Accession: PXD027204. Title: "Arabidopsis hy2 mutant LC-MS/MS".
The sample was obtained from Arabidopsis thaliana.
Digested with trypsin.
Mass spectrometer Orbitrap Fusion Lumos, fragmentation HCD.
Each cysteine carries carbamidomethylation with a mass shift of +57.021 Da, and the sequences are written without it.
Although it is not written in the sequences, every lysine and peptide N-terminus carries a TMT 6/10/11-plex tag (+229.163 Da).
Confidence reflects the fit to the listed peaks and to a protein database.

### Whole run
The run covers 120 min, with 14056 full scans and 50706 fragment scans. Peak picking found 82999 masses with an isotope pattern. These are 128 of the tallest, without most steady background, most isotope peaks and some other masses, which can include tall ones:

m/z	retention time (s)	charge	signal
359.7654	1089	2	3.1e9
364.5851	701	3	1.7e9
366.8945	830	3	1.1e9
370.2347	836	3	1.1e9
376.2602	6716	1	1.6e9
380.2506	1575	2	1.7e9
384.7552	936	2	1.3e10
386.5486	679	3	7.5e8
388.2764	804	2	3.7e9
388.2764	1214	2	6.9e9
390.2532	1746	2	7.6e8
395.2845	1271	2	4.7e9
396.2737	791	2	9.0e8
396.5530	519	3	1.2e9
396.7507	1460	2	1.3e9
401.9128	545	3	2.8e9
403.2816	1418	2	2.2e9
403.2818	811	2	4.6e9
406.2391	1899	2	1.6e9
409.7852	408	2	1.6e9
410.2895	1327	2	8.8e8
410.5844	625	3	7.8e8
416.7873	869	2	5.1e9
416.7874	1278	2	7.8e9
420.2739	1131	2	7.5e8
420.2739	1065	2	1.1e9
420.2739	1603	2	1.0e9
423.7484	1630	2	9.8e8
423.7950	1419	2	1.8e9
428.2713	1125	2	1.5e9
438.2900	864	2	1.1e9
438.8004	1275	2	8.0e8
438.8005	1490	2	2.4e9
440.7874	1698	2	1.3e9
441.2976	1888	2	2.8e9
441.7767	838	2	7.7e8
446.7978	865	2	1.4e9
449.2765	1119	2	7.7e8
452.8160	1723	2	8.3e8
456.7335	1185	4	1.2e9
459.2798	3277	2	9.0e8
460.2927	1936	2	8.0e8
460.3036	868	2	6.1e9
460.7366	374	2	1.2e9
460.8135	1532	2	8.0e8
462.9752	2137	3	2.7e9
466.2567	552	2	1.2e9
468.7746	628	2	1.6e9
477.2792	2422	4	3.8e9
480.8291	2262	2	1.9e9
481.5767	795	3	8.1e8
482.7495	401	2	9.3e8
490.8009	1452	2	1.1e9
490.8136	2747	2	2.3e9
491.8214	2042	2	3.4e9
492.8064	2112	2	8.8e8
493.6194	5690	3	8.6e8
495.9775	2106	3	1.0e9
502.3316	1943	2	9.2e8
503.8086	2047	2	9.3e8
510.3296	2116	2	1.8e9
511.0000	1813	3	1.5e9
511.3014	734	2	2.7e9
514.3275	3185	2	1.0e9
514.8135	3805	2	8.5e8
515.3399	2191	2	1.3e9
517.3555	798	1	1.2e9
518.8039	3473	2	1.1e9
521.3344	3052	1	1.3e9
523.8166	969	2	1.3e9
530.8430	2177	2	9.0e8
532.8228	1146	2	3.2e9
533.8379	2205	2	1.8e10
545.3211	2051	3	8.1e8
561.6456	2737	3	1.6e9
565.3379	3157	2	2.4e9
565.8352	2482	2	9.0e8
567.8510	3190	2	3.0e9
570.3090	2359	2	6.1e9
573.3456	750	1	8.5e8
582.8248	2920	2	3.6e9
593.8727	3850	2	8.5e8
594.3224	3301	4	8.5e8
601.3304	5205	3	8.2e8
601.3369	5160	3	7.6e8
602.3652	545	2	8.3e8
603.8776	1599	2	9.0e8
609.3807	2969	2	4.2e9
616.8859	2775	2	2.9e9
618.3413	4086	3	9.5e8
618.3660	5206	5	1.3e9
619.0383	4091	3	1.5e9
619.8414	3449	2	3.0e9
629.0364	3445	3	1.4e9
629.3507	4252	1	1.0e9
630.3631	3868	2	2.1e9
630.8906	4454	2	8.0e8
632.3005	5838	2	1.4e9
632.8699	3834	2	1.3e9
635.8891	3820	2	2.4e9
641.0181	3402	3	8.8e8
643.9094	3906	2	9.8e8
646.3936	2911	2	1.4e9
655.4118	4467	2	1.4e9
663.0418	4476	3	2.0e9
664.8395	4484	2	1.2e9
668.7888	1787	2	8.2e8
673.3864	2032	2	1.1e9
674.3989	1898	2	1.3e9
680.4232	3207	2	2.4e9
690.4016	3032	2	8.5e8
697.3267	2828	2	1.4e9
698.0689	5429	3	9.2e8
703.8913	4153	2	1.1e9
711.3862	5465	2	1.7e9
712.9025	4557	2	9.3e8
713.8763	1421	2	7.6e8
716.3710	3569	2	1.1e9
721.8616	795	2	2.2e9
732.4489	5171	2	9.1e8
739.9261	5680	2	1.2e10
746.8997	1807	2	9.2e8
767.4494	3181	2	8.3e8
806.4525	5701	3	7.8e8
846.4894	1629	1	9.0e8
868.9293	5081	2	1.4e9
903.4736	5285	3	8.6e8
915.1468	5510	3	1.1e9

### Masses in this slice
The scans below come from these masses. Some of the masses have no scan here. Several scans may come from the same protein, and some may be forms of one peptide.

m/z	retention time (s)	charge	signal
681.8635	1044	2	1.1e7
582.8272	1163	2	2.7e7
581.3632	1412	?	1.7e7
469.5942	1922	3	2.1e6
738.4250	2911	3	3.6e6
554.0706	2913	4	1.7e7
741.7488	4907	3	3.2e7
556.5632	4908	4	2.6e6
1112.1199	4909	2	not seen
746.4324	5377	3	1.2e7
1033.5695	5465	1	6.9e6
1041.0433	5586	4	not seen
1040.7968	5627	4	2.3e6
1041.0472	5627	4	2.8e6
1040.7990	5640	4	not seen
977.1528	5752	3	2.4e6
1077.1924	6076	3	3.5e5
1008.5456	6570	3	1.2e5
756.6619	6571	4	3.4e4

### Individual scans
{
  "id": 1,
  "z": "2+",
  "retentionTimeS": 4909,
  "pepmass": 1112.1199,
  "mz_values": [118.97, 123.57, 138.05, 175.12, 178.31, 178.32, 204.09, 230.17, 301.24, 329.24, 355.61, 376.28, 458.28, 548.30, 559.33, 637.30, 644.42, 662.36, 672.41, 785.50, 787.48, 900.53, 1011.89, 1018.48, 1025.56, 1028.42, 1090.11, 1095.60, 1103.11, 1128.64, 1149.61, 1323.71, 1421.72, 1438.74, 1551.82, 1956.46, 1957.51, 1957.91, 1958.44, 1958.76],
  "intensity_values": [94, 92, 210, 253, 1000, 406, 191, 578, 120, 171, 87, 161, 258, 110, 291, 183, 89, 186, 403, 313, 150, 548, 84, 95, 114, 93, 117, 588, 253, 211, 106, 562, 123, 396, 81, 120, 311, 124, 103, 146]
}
Plausible peptides:
#1 VETLLN(deam)LDTKPYSDR, firm, 99%
Source protein: Glutamine synthetase, chloroplastic/mitochondrial (GLN2, Q43127)
Marked peaks: 175.12 y(1), 637.30 y(5), 1095.60 y(7), 548.30 y(7)++, 1323.71 y(9), 662.36 y(9)++, 1438.74 y(10), 1551.82 y(11), 329.24 b(1), 458.28 b(2), 559.33 b(3), 672.41 b(4), 785.50 b(5), 900.53 b(6), 1128.64 b(8), 1421.72 y(10)-NH3, 301.24 a(1), 1103.11 precursor-H2O++, 230.17 whole tag

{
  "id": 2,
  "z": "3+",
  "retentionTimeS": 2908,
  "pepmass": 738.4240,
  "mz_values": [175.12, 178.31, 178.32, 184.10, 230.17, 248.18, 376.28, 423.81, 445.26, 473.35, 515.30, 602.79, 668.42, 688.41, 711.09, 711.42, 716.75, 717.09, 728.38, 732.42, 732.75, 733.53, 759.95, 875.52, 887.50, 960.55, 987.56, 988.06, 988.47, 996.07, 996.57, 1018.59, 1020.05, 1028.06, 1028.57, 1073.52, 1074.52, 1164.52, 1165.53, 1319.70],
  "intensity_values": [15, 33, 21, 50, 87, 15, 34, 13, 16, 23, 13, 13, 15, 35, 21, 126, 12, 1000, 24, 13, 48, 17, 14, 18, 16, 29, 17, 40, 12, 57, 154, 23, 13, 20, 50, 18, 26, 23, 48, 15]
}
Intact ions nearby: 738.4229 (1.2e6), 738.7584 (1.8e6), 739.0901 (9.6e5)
Plausible peptides:
#1 SM(ox)REEGGFEVIKK, good, 90%
Source protein: Glutamine synthetase, chloroplastic/mitochondrial (GLN2, Q43127)
Marked peaks: 376.28 y(1), 733.53 y(2), 423.81 y(3)++, 473.35 y(4)++, 668.42 y(8)++, 875.52 y(11)++, 717.09 precursor-CH4SO+++, 732.42 precursor-H2O+++, 732.75 precursor-NH3+++, 230.17 whole tag

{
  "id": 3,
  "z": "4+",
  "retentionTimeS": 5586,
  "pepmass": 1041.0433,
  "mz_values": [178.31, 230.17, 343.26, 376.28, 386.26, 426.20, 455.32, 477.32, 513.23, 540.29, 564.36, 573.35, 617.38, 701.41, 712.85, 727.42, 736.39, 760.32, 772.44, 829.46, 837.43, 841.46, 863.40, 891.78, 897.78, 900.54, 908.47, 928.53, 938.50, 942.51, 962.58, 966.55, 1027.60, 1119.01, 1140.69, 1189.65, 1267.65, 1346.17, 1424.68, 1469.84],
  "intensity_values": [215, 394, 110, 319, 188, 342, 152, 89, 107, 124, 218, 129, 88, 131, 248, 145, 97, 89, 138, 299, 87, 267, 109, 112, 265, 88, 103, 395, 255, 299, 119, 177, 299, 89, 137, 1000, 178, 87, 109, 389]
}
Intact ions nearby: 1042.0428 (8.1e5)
Plausible peptides:
#1 ITEQAGVVLTLDPKPIEGDWN(deam)GAGCHTNYSTK with an M+1 precursor, good, 90%
Source protein: Glutamine synthetase, chloroplastic/mitochondrial (GLN2, Q43127)
Marked peaks: 376.28 y(1), 477.32 y(2), 564.36 y(3), 727.42 y(4), 841.46 y(5), 942.51 y(6), 540.29 y(7)++, 1424.68 y(11), 712.85 y(11)++, 863.40 y(13)++, 1119.01 y(18)++, 1346.17 y(20)++, 897.78 y(20)+++, 343.26 b(1), 573.35 b(3), 701.41 b(4), 772.44 b(5), 829.46 b(6), 928.53 b(7), 1027.60 b(8), 1140.69 b(9), 1469.84 b(12), 962.58 b(14)++, 900.54 a(7), 455.32 int. PK, 230.17 whole tag

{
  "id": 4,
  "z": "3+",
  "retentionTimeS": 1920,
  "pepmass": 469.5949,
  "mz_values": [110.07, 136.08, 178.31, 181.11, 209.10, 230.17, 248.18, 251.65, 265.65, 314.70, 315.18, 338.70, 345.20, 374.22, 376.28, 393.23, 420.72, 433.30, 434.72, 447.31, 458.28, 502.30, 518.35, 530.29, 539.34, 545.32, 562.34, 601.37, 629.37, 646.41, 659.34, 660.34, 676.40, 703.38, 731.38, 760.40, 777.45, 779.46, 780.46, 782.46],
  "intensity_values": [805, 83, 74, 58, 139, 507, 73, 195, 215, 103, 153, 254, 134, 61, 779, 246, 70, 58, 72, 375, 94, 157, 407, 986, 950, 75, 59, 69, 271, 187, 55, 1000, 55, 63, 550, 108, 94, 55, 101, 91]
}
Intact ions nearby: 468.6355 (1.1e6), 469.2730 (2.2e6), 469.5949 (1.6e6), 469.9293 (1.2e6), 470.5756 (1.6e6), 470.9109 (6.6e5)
Plausible peptides:
#1 DISDAHYK, firm, 99%
Source protein: Glutamine synthetase, chloroplastic/mitochondrial (GLN2, Q43127)
Marked peaks: 376.28 y(1), 539.34 y(2), 676.40 y(3), 338.70 y(3)++, 374.22 y(4)++, 345.20 b(1), 458.28 b(2), 545.32 b(3), 660.34 b(4), 731.38 b(5), 434.72 b(6)++, 703.38 a(5), 181.11 int. AH-CO, 209.10 int. AH, 110.07 H immonium, 136.08 Y immonium, 230.17 whole tag
Probable co-eluting peptide: YHVMQAAK (3+), giving 447.31 y(2), 518.35 y(3), 530.29 b(2), 646.41 y(4), 760.40 b(4), 777.45 y(5)

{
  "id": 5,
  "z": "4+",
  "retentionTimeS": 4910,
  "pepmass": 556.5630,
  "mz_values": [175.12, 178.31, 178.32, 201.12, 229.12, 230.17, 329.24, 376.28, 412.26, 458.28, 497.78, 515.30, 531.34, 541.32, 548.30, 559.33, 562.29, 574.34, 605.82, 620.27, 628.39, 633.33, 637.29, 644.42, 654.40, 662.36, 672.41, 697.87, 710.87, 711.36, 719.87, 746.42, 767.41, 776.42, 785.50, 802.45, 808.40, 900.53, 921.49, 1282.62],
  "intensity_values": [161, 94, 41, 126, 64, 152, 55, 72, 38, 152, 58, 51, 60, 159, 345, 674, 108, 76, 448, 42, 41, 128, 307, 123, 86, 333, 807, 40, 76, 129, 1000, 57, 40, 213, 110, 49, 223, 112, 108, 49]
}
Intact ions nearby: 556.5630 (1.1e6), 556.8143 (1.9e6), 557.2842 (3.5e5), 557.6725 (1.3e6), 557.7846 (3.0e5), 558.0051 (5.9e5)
Same neutral mass as scan 1, at another charge and at about the same time. Recurring here: that scan's b(3), b(4), b(5), b(6), y(1), y(5), y(7)++ and y(9)++.
Plausible peptides:
#1 VETLLN(deam)LDTKPYSDR, firm, 99%
Source protein: Glutamine synthetase, chloroplastic/mitochondrial (GLN2, Q43127)
Marked peaks: 175.12 y(1), 637.29 y(5), 497.78 y(6)++, 548.30 y(7)++, 605.82 y(8)++, 662.36 y(9)++, 719.87 y(10)++, 776.42 y(11)++, 329.24 b(1), 458.28 b(2), 559.33 b(3), 672.41 b(4), 785.50 b(5), 900.53 b(6), 620.27 y(5)-NH3, 710.87 y(10)-H2O++, 711.36 y(10)-NH3++, 767.41 y(11)-H2O++, 541.32 b(3)-H2O, 654.40 b(4)-H2O, 531.34 a(3), 644.42 a(4), 201.12 int. LN(deam)-CO, 229.12 int. LN(deam), 574.34 int. DTK, 230.17 whole tag

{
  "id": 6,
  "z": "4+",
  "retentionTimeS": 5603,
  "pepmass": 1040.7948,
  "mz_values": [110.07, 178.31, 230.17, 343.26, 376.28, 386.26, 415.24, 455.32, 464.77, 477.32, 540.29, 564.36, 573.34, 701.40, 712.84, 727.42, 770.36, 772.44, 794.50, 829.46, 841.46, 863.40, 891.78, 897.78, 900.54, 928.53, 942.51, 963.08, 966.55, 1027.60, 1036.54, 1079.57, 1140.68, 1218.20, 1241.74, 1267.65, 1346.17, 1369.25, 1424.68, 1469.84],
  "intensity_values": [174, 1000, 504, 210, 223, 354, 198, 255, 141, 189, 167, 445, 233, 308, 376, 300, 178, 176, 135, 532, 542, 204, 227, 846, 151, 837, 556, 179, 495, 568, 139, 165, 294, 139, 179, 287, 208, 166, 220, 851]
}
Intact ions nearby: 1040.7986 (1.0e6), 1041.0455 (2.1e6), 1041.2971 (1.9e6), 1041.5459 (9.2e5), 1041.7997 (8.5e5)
Plausible peptides:
#1 ITEQAGVVLTLDPKPIEGDWN(deam)GAGCHTNYSTK, firm, 99%
Source protein: Glutamine synthetase, chloroplastic/mitochondrial (GLN2, Q43127)
Marked peaks: 376.28 y(1), 477.32 y(2), 564.36 y(3), 727.42 y(4), 841.46 y(5), 942.51 y(6), 1079.57 y(7), 540.29 y(7)++, 1424.68 y(11), 712.84 y(11)++, 770.36 y(12)++, 863.40 y(13)++, 1346.17 y(20)++, 897.78 y(20)+++, 343.26 b(1), 573.34 b(3), 701.40 b(4), 772.44 b(5), 829.46 b(6), 928.53 b(7), 1027.60 b(8), 1140.68 b(9), 1241.74 b(10), 1469.84 b(12), 1218.20 b(19)++, 900.54 a(7), 1036.54 precursor-NH3++++, 455.32 int. PK, 794.50 int. PKPIE, 110.07 H immonium, 230.17 whole tag

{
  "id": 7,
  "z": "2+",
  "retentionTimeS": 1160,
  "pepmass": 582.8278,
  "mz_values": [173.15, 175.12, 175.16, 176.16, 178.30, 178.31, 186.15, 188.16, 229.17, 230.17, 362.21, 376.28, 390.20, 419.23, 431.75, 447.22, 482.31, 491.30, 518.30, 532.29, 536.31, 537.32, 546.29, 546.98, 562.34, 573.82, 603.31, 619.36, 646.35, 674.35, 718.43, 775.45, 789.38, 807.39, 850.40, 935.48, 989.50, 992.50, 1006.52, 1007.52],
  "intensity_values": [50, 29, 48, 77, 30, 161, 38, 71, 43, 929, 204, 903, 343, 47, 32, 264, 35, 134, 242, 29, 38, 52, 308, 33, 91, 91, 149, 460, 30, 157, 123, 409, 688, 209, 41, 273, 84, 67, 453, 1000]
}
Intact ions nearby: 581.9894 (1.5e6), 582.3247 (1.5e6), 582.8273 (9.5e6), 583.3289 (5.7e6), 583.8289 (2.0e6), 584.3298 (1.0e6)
Plausible peptides:
#1 CGVGADK, firm, 99%
Source protein: Glutamine synthetase, chloroplastic/mitochondrial (GLN2, Q43127) (or a close relative)
Marked peaks: 376.28 y(1), 491.30 y(2), 562.34 y(3), 619.36 y(4), 718.43 y(5), 775.45 y(6), 390.20 b(1), 447.22 b(2), 546.29 b(3), 603.31 b(4), 674.35 b(5), 789.38 b(6), 362.21 a(1), 419.23 a(2), 518.30 a(3), 646.35 a(5), 573.82 precursor-H2O++, 230.17 whole tag

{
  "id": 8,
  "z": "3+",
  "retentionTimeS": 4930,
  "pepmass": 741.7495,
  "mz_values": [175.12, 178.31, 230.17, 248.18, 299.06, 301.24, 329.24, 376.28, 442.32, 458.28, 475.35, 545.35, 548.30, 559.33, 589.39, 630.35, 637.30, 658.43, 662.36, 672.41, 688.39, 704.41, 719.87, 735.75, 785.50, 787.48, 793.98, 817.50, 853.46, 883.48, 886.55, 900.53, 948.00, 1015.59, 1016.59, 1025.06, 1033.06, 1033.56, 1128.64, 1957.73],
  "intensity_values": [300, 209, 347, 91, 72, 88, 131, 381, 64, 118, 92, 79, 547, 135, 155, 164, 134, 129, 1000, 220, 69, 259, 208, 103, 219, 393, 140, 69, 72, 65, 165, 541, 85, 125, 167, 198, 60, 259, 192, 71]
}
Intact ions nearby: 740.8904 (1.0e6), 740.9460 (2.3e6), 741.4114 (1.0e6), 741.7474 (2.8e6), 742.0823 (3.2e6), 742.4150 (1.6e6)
The same neutral mass as scan 1, at another charge and at about the same time. Recurring here: scan 1's b(4), b(5), b(6), b(8), y(1), y(5), y(7)++ and y(9)++.
Plausible peptides:
#1 VETLLN(deam)LDTKPYSDR, firm, 99%
Source protein: Glutamine synthetase, chloroplastic/mitochondrial (GLN2, Q43127)
Marked peaks: 175.12 y(1), 637.30 y(5), 548.30 y(7)++, 662.36 y(9)++, 719.87 y(10)++, 883.48 y(13)++, 948.00 y(14)++, 329.24 b(1), 458.28 b(2), 559.33 b(3), 672.41 b(4), 785.50 b(5), 900.53 b(6), 1128.64 b(8), 793.98 b(10)++, 1025.06 b(14)++, 301.24 a(1), 735.75 precursor-H2O+++, 230.17 whole tag

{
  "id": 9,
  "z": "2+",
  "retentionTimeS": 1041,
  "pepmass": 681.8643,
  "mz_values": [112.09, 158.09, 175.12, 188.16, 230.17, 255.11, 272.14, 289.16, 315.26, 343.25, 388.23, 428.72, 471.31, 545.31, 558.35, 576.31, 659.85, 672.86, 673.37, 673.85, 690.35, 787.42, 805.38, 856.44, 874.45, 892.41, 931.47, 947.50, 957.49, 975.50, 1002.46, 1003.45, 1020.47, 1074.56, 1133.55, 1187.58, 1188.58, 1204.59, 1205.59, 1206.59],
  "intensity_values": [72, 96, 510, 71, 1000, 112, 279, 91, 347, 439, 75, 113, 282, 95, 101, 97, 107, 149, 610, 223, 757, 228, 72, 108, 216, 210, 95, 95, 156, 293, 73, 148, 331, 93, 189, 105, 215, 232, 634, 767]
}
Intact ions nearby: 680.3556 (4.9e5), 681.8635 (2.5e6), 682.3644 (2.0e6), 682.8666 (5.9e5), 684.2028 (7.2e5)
Plausible peptides:
#1 LQSDNSTVNR, firm, 99%
Source protein: Glutamine synthetase, chloroplastic/mitochondrial (GLN2, Q43127)
Marked peaks: 175.12 y(1), 289.16 y(2), 388.23 y(3), 576.31 y(5), 690.35 y(6), 805.38 y(7), 892.41 y(8), 1020.47 y(9), 343.25 b(1), 471.31 b(2), 558.35 b(3), 673.37 b(4), 787.42 b(5), 874.45 b(6), 975.50 b(7), 1074.56 b(8), 158.09 y(1)-NH3, 272.14 y(2)-NH3, 1002.46 y(9)-H2O, 1003.45 y(9)-NH3, 856.44 b(6)-H2O, 957.49 b(7)-H2O, 315.26 a(1), 947.50 a(7), 672.86 precursor-H2O++, 112.09 R-NH3 immonium, 230.17 whole tag

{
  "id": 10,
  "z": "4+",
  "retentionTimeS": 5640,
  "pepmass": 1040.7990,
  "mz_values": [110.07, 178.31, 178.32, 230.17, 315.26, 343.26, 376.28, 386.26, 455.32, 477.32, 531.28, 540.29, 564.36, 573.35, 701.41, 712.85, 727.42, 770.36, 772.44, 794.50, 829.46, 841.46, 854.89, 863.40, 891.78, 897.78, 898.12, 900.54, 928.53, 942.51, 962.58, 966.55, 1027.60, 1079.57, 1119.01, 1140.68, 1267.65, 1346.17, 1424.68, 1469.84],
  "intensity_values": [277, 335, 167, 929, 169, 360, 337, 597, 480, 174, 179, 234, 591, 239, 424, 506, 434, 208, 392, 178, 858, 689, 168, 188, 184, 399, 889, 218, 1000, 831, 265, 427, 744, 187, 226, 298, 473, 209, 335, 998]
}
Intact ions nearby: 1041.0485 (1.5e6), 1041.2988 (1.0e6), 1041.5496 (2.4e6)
Same precursor as scan 6. Recurring here: scan 6's y(7), y(7)++, y(11), y(11)++, y(12)++, y(13)++, y(20)++ and y(20)+++.
Plausible peptides:
#1 ITEQAGVVLTLDPKPIEGDWN(deam)GAGCHTNYSTK, firm, 99%
Source protein: Glutamine synthetase, chloroplastic/mitochondrial (GLN2, Q43127)
Marked peaks: 376.28 y(1), 477.32 y(2), 564.36 y(3), 727.42 y(4), 841.46 y(5), 942.51 y(6), 1079.57 y(7), 540.29 y(7)++, 1424.68 y(11), 712.85 y(11)++, 770.36 y(12)++, 863.40 y(13)++, 1119.01 y(18)++, 1346.17 y(20)++, 897.78 y(20)+++, 343.26 b(1), 573.35 b(3), 701.41 b(4), 772.44 b(5), 829.46 b(6), 928.53 b(7), 1027.60 b(8), 1140.68 b(9), 1469.84 b(12), 962.58 b(14)++, 531.28 y(7)-H2O++, 854.89 y(13)-NH3++, 315.26 a(1), 900.54 a(7), 455.32 int. PK, 794.50 int. PKPIE, 110.07 H immonium, 230.17 whole tag, 898.12 y(20)+++ 13C

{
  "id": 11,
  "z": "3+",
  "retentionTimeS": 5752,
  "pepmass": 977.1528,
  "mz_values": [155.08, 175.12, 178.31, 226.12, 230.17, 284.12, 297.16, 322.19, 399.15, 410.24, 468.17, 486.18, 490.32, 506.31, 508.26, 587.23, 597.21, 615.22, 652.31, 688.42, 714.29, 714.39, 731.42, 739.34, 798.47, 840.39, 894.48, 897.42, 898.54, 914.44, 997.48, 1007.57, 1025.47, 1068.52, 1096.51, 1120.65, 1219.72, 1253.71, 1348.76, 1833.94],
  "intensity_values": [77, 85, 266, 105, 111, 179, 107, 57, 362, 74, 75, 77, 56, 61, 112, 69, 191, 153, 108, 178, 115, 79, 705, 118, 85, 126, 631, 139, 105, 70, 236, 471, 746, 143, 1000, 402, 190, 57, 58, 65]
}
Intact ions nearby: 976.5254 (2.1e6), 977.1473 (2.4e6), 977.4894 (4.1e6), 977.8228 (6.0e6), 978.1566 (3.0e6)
Plausible peptides:
#1 YDGSSTGQAPGEDSEVILYPQAIFR, firm, 99%
Source protein: Glutamine synthetase, chloroplastic/mitochondrial (GLN2, Q43127)
Marked peaks: 175.12 y(1), 322.19 y(2), 506.31 y(4), 731.42 y(6), 894.48 y(7), 1007.57 y(8), 1120.65 y(9), 1219.72 y(10), 1348.76 y(11), 1833.94 y(16), 508.26 b(2), 652.31 b(4), 739.34 b(5), 840.39 b(6), 897.42 b(7), 1025.47 b(8), 1096.51 b(9), 714.39 y(6)-NH3, 997.48 a(8), 1068.52 a(9), 155.08 int. PG, 226.12 int. PQ, 284.12 int. PGE, 297.16 int. QAP, 399.15 int. PGED, 410.24 int. PQAI, 486.18 int. PGEDS, 615.22 int. PGEDSE, 230.17 whole tag

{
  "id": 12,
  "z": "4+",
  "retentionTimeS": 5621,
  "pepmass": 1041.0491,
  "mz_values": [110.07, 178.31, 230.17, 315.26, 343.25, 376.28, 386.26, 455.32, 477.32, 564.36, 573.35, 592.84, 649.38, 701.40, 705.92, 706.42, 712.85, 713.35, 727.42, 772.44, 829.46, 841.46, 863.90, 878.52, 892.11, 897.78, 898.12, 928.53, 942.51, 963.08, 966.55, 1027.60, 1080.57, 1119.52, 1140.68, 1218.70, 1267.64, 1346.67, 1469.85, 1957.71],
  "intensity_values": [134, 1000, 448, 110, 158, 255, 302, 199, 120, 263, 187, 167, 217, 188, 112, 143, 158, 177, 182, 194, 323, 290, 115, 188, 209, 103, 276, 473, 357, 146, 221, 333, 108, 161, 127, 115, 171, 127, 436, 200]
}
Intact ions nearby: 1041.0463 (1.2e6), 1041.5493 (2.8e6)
Plausible peptides:
#1 ITEQAGVVLTLDPKPIEGDWN(deam)GAGCHTNYSTK with an M+1 precursor, good, 85%
#2 none of these, speculative, 15%
Source protein: Glutamine synthetase, chloroplastic/mitochondrial (GLN2, Q43127)
Marked peaks: 376.28 y(1), 477.32 y(2), 564.36 y(3), 727.42 y(4), 841.46 y(5), 942.51 y(6), 712.85 y(11)++, 897.78 y(20)+++, 343.25 b(1), 573.35 b(3), 701.40 b(4), 772.44 b(5), 829.46 b(6), 928.53 b(7), 1027.60 b(8), 1140.68 b(9), 1469.85 b(12), 315.26 a(1), 455.32 int. PK, 110.07 H immonium, 230.17 whole tag, 713.35 y(11)++ 13C, 898.12 y(20)+++ 13C

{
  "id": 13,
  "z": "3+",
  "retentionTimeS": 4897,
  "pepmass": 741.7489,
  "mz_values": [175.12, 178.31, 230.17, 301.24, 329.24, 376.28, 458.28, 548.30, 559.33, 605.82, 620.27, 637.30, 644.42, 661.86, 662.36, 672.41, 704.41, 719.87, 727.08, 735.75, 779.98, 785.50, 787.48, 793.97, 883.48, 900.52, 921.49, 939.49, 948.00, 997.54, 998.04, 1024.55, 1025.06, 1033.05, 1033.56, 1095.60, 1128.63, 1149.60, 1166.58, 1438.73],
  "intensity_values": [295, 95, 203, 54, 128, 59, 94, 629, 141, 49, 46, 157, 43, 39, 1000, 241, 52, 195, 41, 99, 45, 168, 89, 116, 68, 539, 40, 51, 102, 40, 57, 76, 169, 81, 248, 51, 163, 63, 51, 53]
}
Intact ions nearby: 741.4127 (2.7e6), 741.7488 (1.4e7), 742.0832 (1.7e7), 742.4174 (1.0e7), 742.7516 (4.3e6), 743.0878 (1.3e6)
The same neutral mass as scan 1, in a different charge state and at about the same time. The peaks in common include scan 1's b(6), b(8), y(1), y(5), y(7), y(7)++, y(9)++ and y(10).
Plausible peptides:
#1 VETLLN(deam)LDTKPYSDR, firm, 99%
Source protein: Glutamine synthetase, chloroplastic/mitochondrial (GLN2, Q43127)
Marked peaks: 175.12 y(1), 637.30 y(5), 1095.60 y(7), 548.30 y(7)++, 605.82 y(8)++, 662.36 y(9)++, 1438.73 y(10), 719.87 y(10)++, 883.48 y(13)++, 948.00 y(14)++, 329.24 b(1), 458.28 b(2), 559.33 b(3), 672.41 b(4), 785.50 b(5), 900.52 b(6), 1128.63 b(8), 793.97 b(10)++, 1025.06 b(14)++, 620.27 y(5)-NH3, 939.49 y(14)-NH3++, 301.24 a(1), 644.42 a(4), 735.75 precursor-H2O+++, 230.17 whole tag

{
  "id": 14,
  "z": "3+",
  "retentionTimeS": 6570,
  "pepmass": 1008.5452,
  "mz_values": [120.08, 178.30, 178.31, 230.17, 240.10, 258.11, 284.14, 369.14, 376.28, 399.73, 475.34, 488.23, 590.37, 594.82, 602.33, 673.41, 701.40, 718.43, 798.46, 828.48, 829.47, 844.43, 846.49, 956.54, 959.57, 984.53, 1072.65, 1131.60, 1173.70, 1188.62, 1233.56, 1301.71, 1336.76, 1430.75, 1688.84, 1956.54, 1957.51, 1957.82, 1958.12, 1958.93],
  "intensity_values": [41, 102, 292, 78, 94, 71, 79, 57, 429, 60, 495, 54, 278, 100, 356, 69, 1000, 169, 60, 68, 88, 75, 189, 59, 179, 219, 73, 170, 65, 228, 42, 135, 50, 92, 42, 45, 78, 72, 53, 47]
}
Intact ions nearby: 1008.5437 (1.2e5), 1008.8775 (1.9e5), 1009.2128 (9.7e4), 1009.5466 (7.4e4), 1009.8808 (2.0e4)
Plausible peptides:
#1 VSGEVPWFGIEQEYTLLQQN(deam)VK, firm, 99%
Source protein: Glutamine synthetase, chloroplastic/mitochondrial (GLN2, Q43127)
Marked peaks: 376.28 y(1), 475.34 y(2), 590.37 y(3), 718.43 y(4), 846.49 y(5), 959.57 y(6), 1072.65 y(7), 1173.70 y(8), 1336.76 y(9), 602.33 b(4), 701.40 b(5), 798.46 b(6), 984.53 b(7), 1131.60 b(8), 1188.62 b(9), 1301.71 b(10), 1430.75 b(11), 829.47 y(5)-NH3, 673.41 a(5), 956.54 a(7), 240.10 int. EQ-H2O, 258.11 int. EQ, 284.14 int. PW, 488.23 int. PWFG, 120.08 F immonium, 230.17 whole tag

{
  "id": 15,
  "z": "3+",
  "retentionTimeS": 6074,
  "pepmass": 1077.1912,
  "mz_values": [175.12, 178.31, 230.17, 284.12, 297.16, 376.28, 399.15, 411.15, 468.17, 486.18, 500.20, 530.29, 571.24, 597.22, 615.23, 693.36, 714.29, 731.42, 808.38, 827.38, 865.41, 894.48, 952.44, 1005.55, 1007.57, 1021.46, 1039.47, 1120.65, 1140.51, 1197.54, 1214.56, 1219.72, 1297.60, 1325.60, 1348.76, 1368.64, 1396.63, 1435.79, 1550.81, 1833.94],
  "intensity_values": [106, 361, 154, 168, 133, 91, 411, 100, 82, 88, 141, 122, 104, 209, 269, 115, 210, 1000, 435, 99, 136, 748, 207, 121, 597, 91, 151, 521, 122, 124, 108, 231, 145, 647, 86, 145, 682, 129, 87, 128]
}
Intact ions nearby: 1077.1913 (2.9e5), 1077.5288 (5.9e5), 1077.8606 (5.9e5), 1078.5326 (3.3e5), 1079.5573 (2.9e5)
Relative to scan 11, this peptide measures about 300.12 Da heavier. The peaks in common include scan 11's y(1), y(6), y(7), y(8), y(9), y(10), y(11) and y(16). Shifted by that mass: that scan's b(2) to 808.38 (b(4) here), b(4) to 952.44 (b(6) here), b(5) to 1039.47 (b(7) here), b(6) to 1140.51 (b(8) here), b(7) to 1197.54 (b(9) here).
Plausible peptides:
#1 WNYDGSSTGQAPGEDSEVILYPQAIFR, firm, 99%
Source protein: Glutamine synthetase, chloroplastic/mitochondrial (GLN2, Q43127)
Marked peaks: 175.12 y(1), 731.42 y(6), 894.48 y(7), 1007.57 y(8), 1120.65 y(9), 1219.72 y(10), 1348.76 y(11), 1435.79 y(12), 1550.81 y(13), 1833.94 y(16), 530.29 b(2), 693.36 b(3), 808.38 b(4), 865.41 b(5), 952.44 b(6), 1039.47 b(7), 1140.51 b(8), 1197.54 b(9), 1325.60 b(10), 1396.63 b(11), 1021.46 b(7)-H2O, 1297.60 a(10), 1368.64 a(11), 284.12 int. PGE, 297.16 int. QAP, 399.15 int. PGED, 486.18 int. PGEDS, 615.23 int. PGEDSE, 230.17 whole tag

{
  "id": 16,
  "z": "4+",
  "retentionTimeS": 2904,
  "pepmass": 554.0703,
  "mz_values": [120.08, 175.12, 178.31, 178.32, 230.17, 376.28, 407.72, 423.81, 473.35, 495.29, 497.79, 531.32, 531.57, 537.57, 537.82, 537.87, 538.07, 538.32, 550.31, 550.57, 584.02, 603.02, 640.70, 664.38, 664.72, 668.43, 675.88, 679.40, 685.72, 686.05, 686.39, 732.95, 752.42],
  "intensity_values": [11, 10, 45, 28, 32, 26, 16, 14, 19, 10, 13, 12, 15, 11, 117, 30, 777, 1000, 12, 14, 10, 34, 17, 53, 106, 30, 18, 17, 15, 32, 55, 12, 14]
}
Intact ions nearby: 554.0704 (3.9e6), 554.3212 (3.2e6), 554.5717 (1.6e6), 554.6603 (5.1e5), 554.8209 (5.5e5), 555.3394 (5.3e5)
The same neutral mass as scan 2, at another charge and at about the same time. Shared peaks include that scan's y(1), y(3)++, y(4)++ and y(8)++.
Plausible peptides:
#1 SM(ox)REEGGFEVIKK, good, 90%
Source protein: Glutamine synthetase, chloroplastic/mitochondrial (GLN2, Q43127)
Marked peaks: 376.28 y(1), 423.81 y(3)++, 473.35 y(4)++, 537.87 y(5)++, 668.43 y(8)++, 732.95 y(9)++, 584.02 y(11)+++, 538.07 precursor-CH4SO++++, 120.08 F immonium, 230.17 whole tag, 538.32 precursor-CH4SO++++ 13C

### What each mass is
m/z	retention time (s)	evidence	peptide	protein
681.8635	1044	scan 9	LQSDNSTVNR	GLN2
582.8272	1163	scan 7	CGVGADK	GLN2 (or a close relative)
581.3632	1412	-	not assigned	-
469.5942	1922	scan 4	DISDAHYK	GLN2
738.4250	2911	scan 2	SM(ox)REEGGFEVIKK	GLN2
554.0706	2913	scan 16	SM(ox)REEGGFEVIKK	GLN2
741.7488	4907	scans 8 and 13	VETLLN(deam)LDTKPYSDR	GLN2
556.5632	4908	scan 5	VETLLN(deam)LDTKPYSDR	GLN2
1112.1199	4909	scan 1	VETLLN(deam)LDTKPYSDR	GLN2
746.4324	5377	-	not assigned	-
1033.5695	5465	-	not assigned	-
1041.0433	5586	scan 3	ITEQAGVVLTLDPKPIEGDWN(deam)GAGCHTNYSTK with an M+1 precursor	GLN2
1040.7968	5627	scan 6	ITEQAGVVLTLDPKPIEGDWN(deam)GAGCHTNYSTK	GLN2
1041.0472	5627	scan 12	ITEQAGVVLTLDPKPIEGDWN(deam)GAGCHTNYSTK with an M+1 precursor	GLN2
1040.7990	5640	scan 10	ITEQAGVVLTLDPKPIEGDWN(deam)GAGCHTNYSTK	GLN2
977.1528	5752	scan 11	YDGSSTGQAPGEDSEVILYPQAIFR	GLN2
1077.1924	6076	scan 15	WNYDGSSTGQAPGEDSEVILYPQAIFR	GLN2
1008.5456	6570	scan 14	VSGEVPWFGIEQEYTLLQQN(deam)VK	GLN2
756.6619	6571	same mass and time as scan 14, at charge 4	VSGEVPWFGIEQEYTLLQQN(deam)VK	GLN2

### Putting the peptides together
- Scans 1, 2, 3, 4, 5, 6, 7, 8, 9, 10, 11, 12, 13, 14, 15 and 16: 9 peptides of Glutamine synthetase, chloroplastic/mitochondrial (GLN2, Q43127). These scans cover residues 52-76, 111-137, 177-198, 217-223, 228-235 and 282-326 of its 430 residues. 1 of the peptides could also come from a close relative.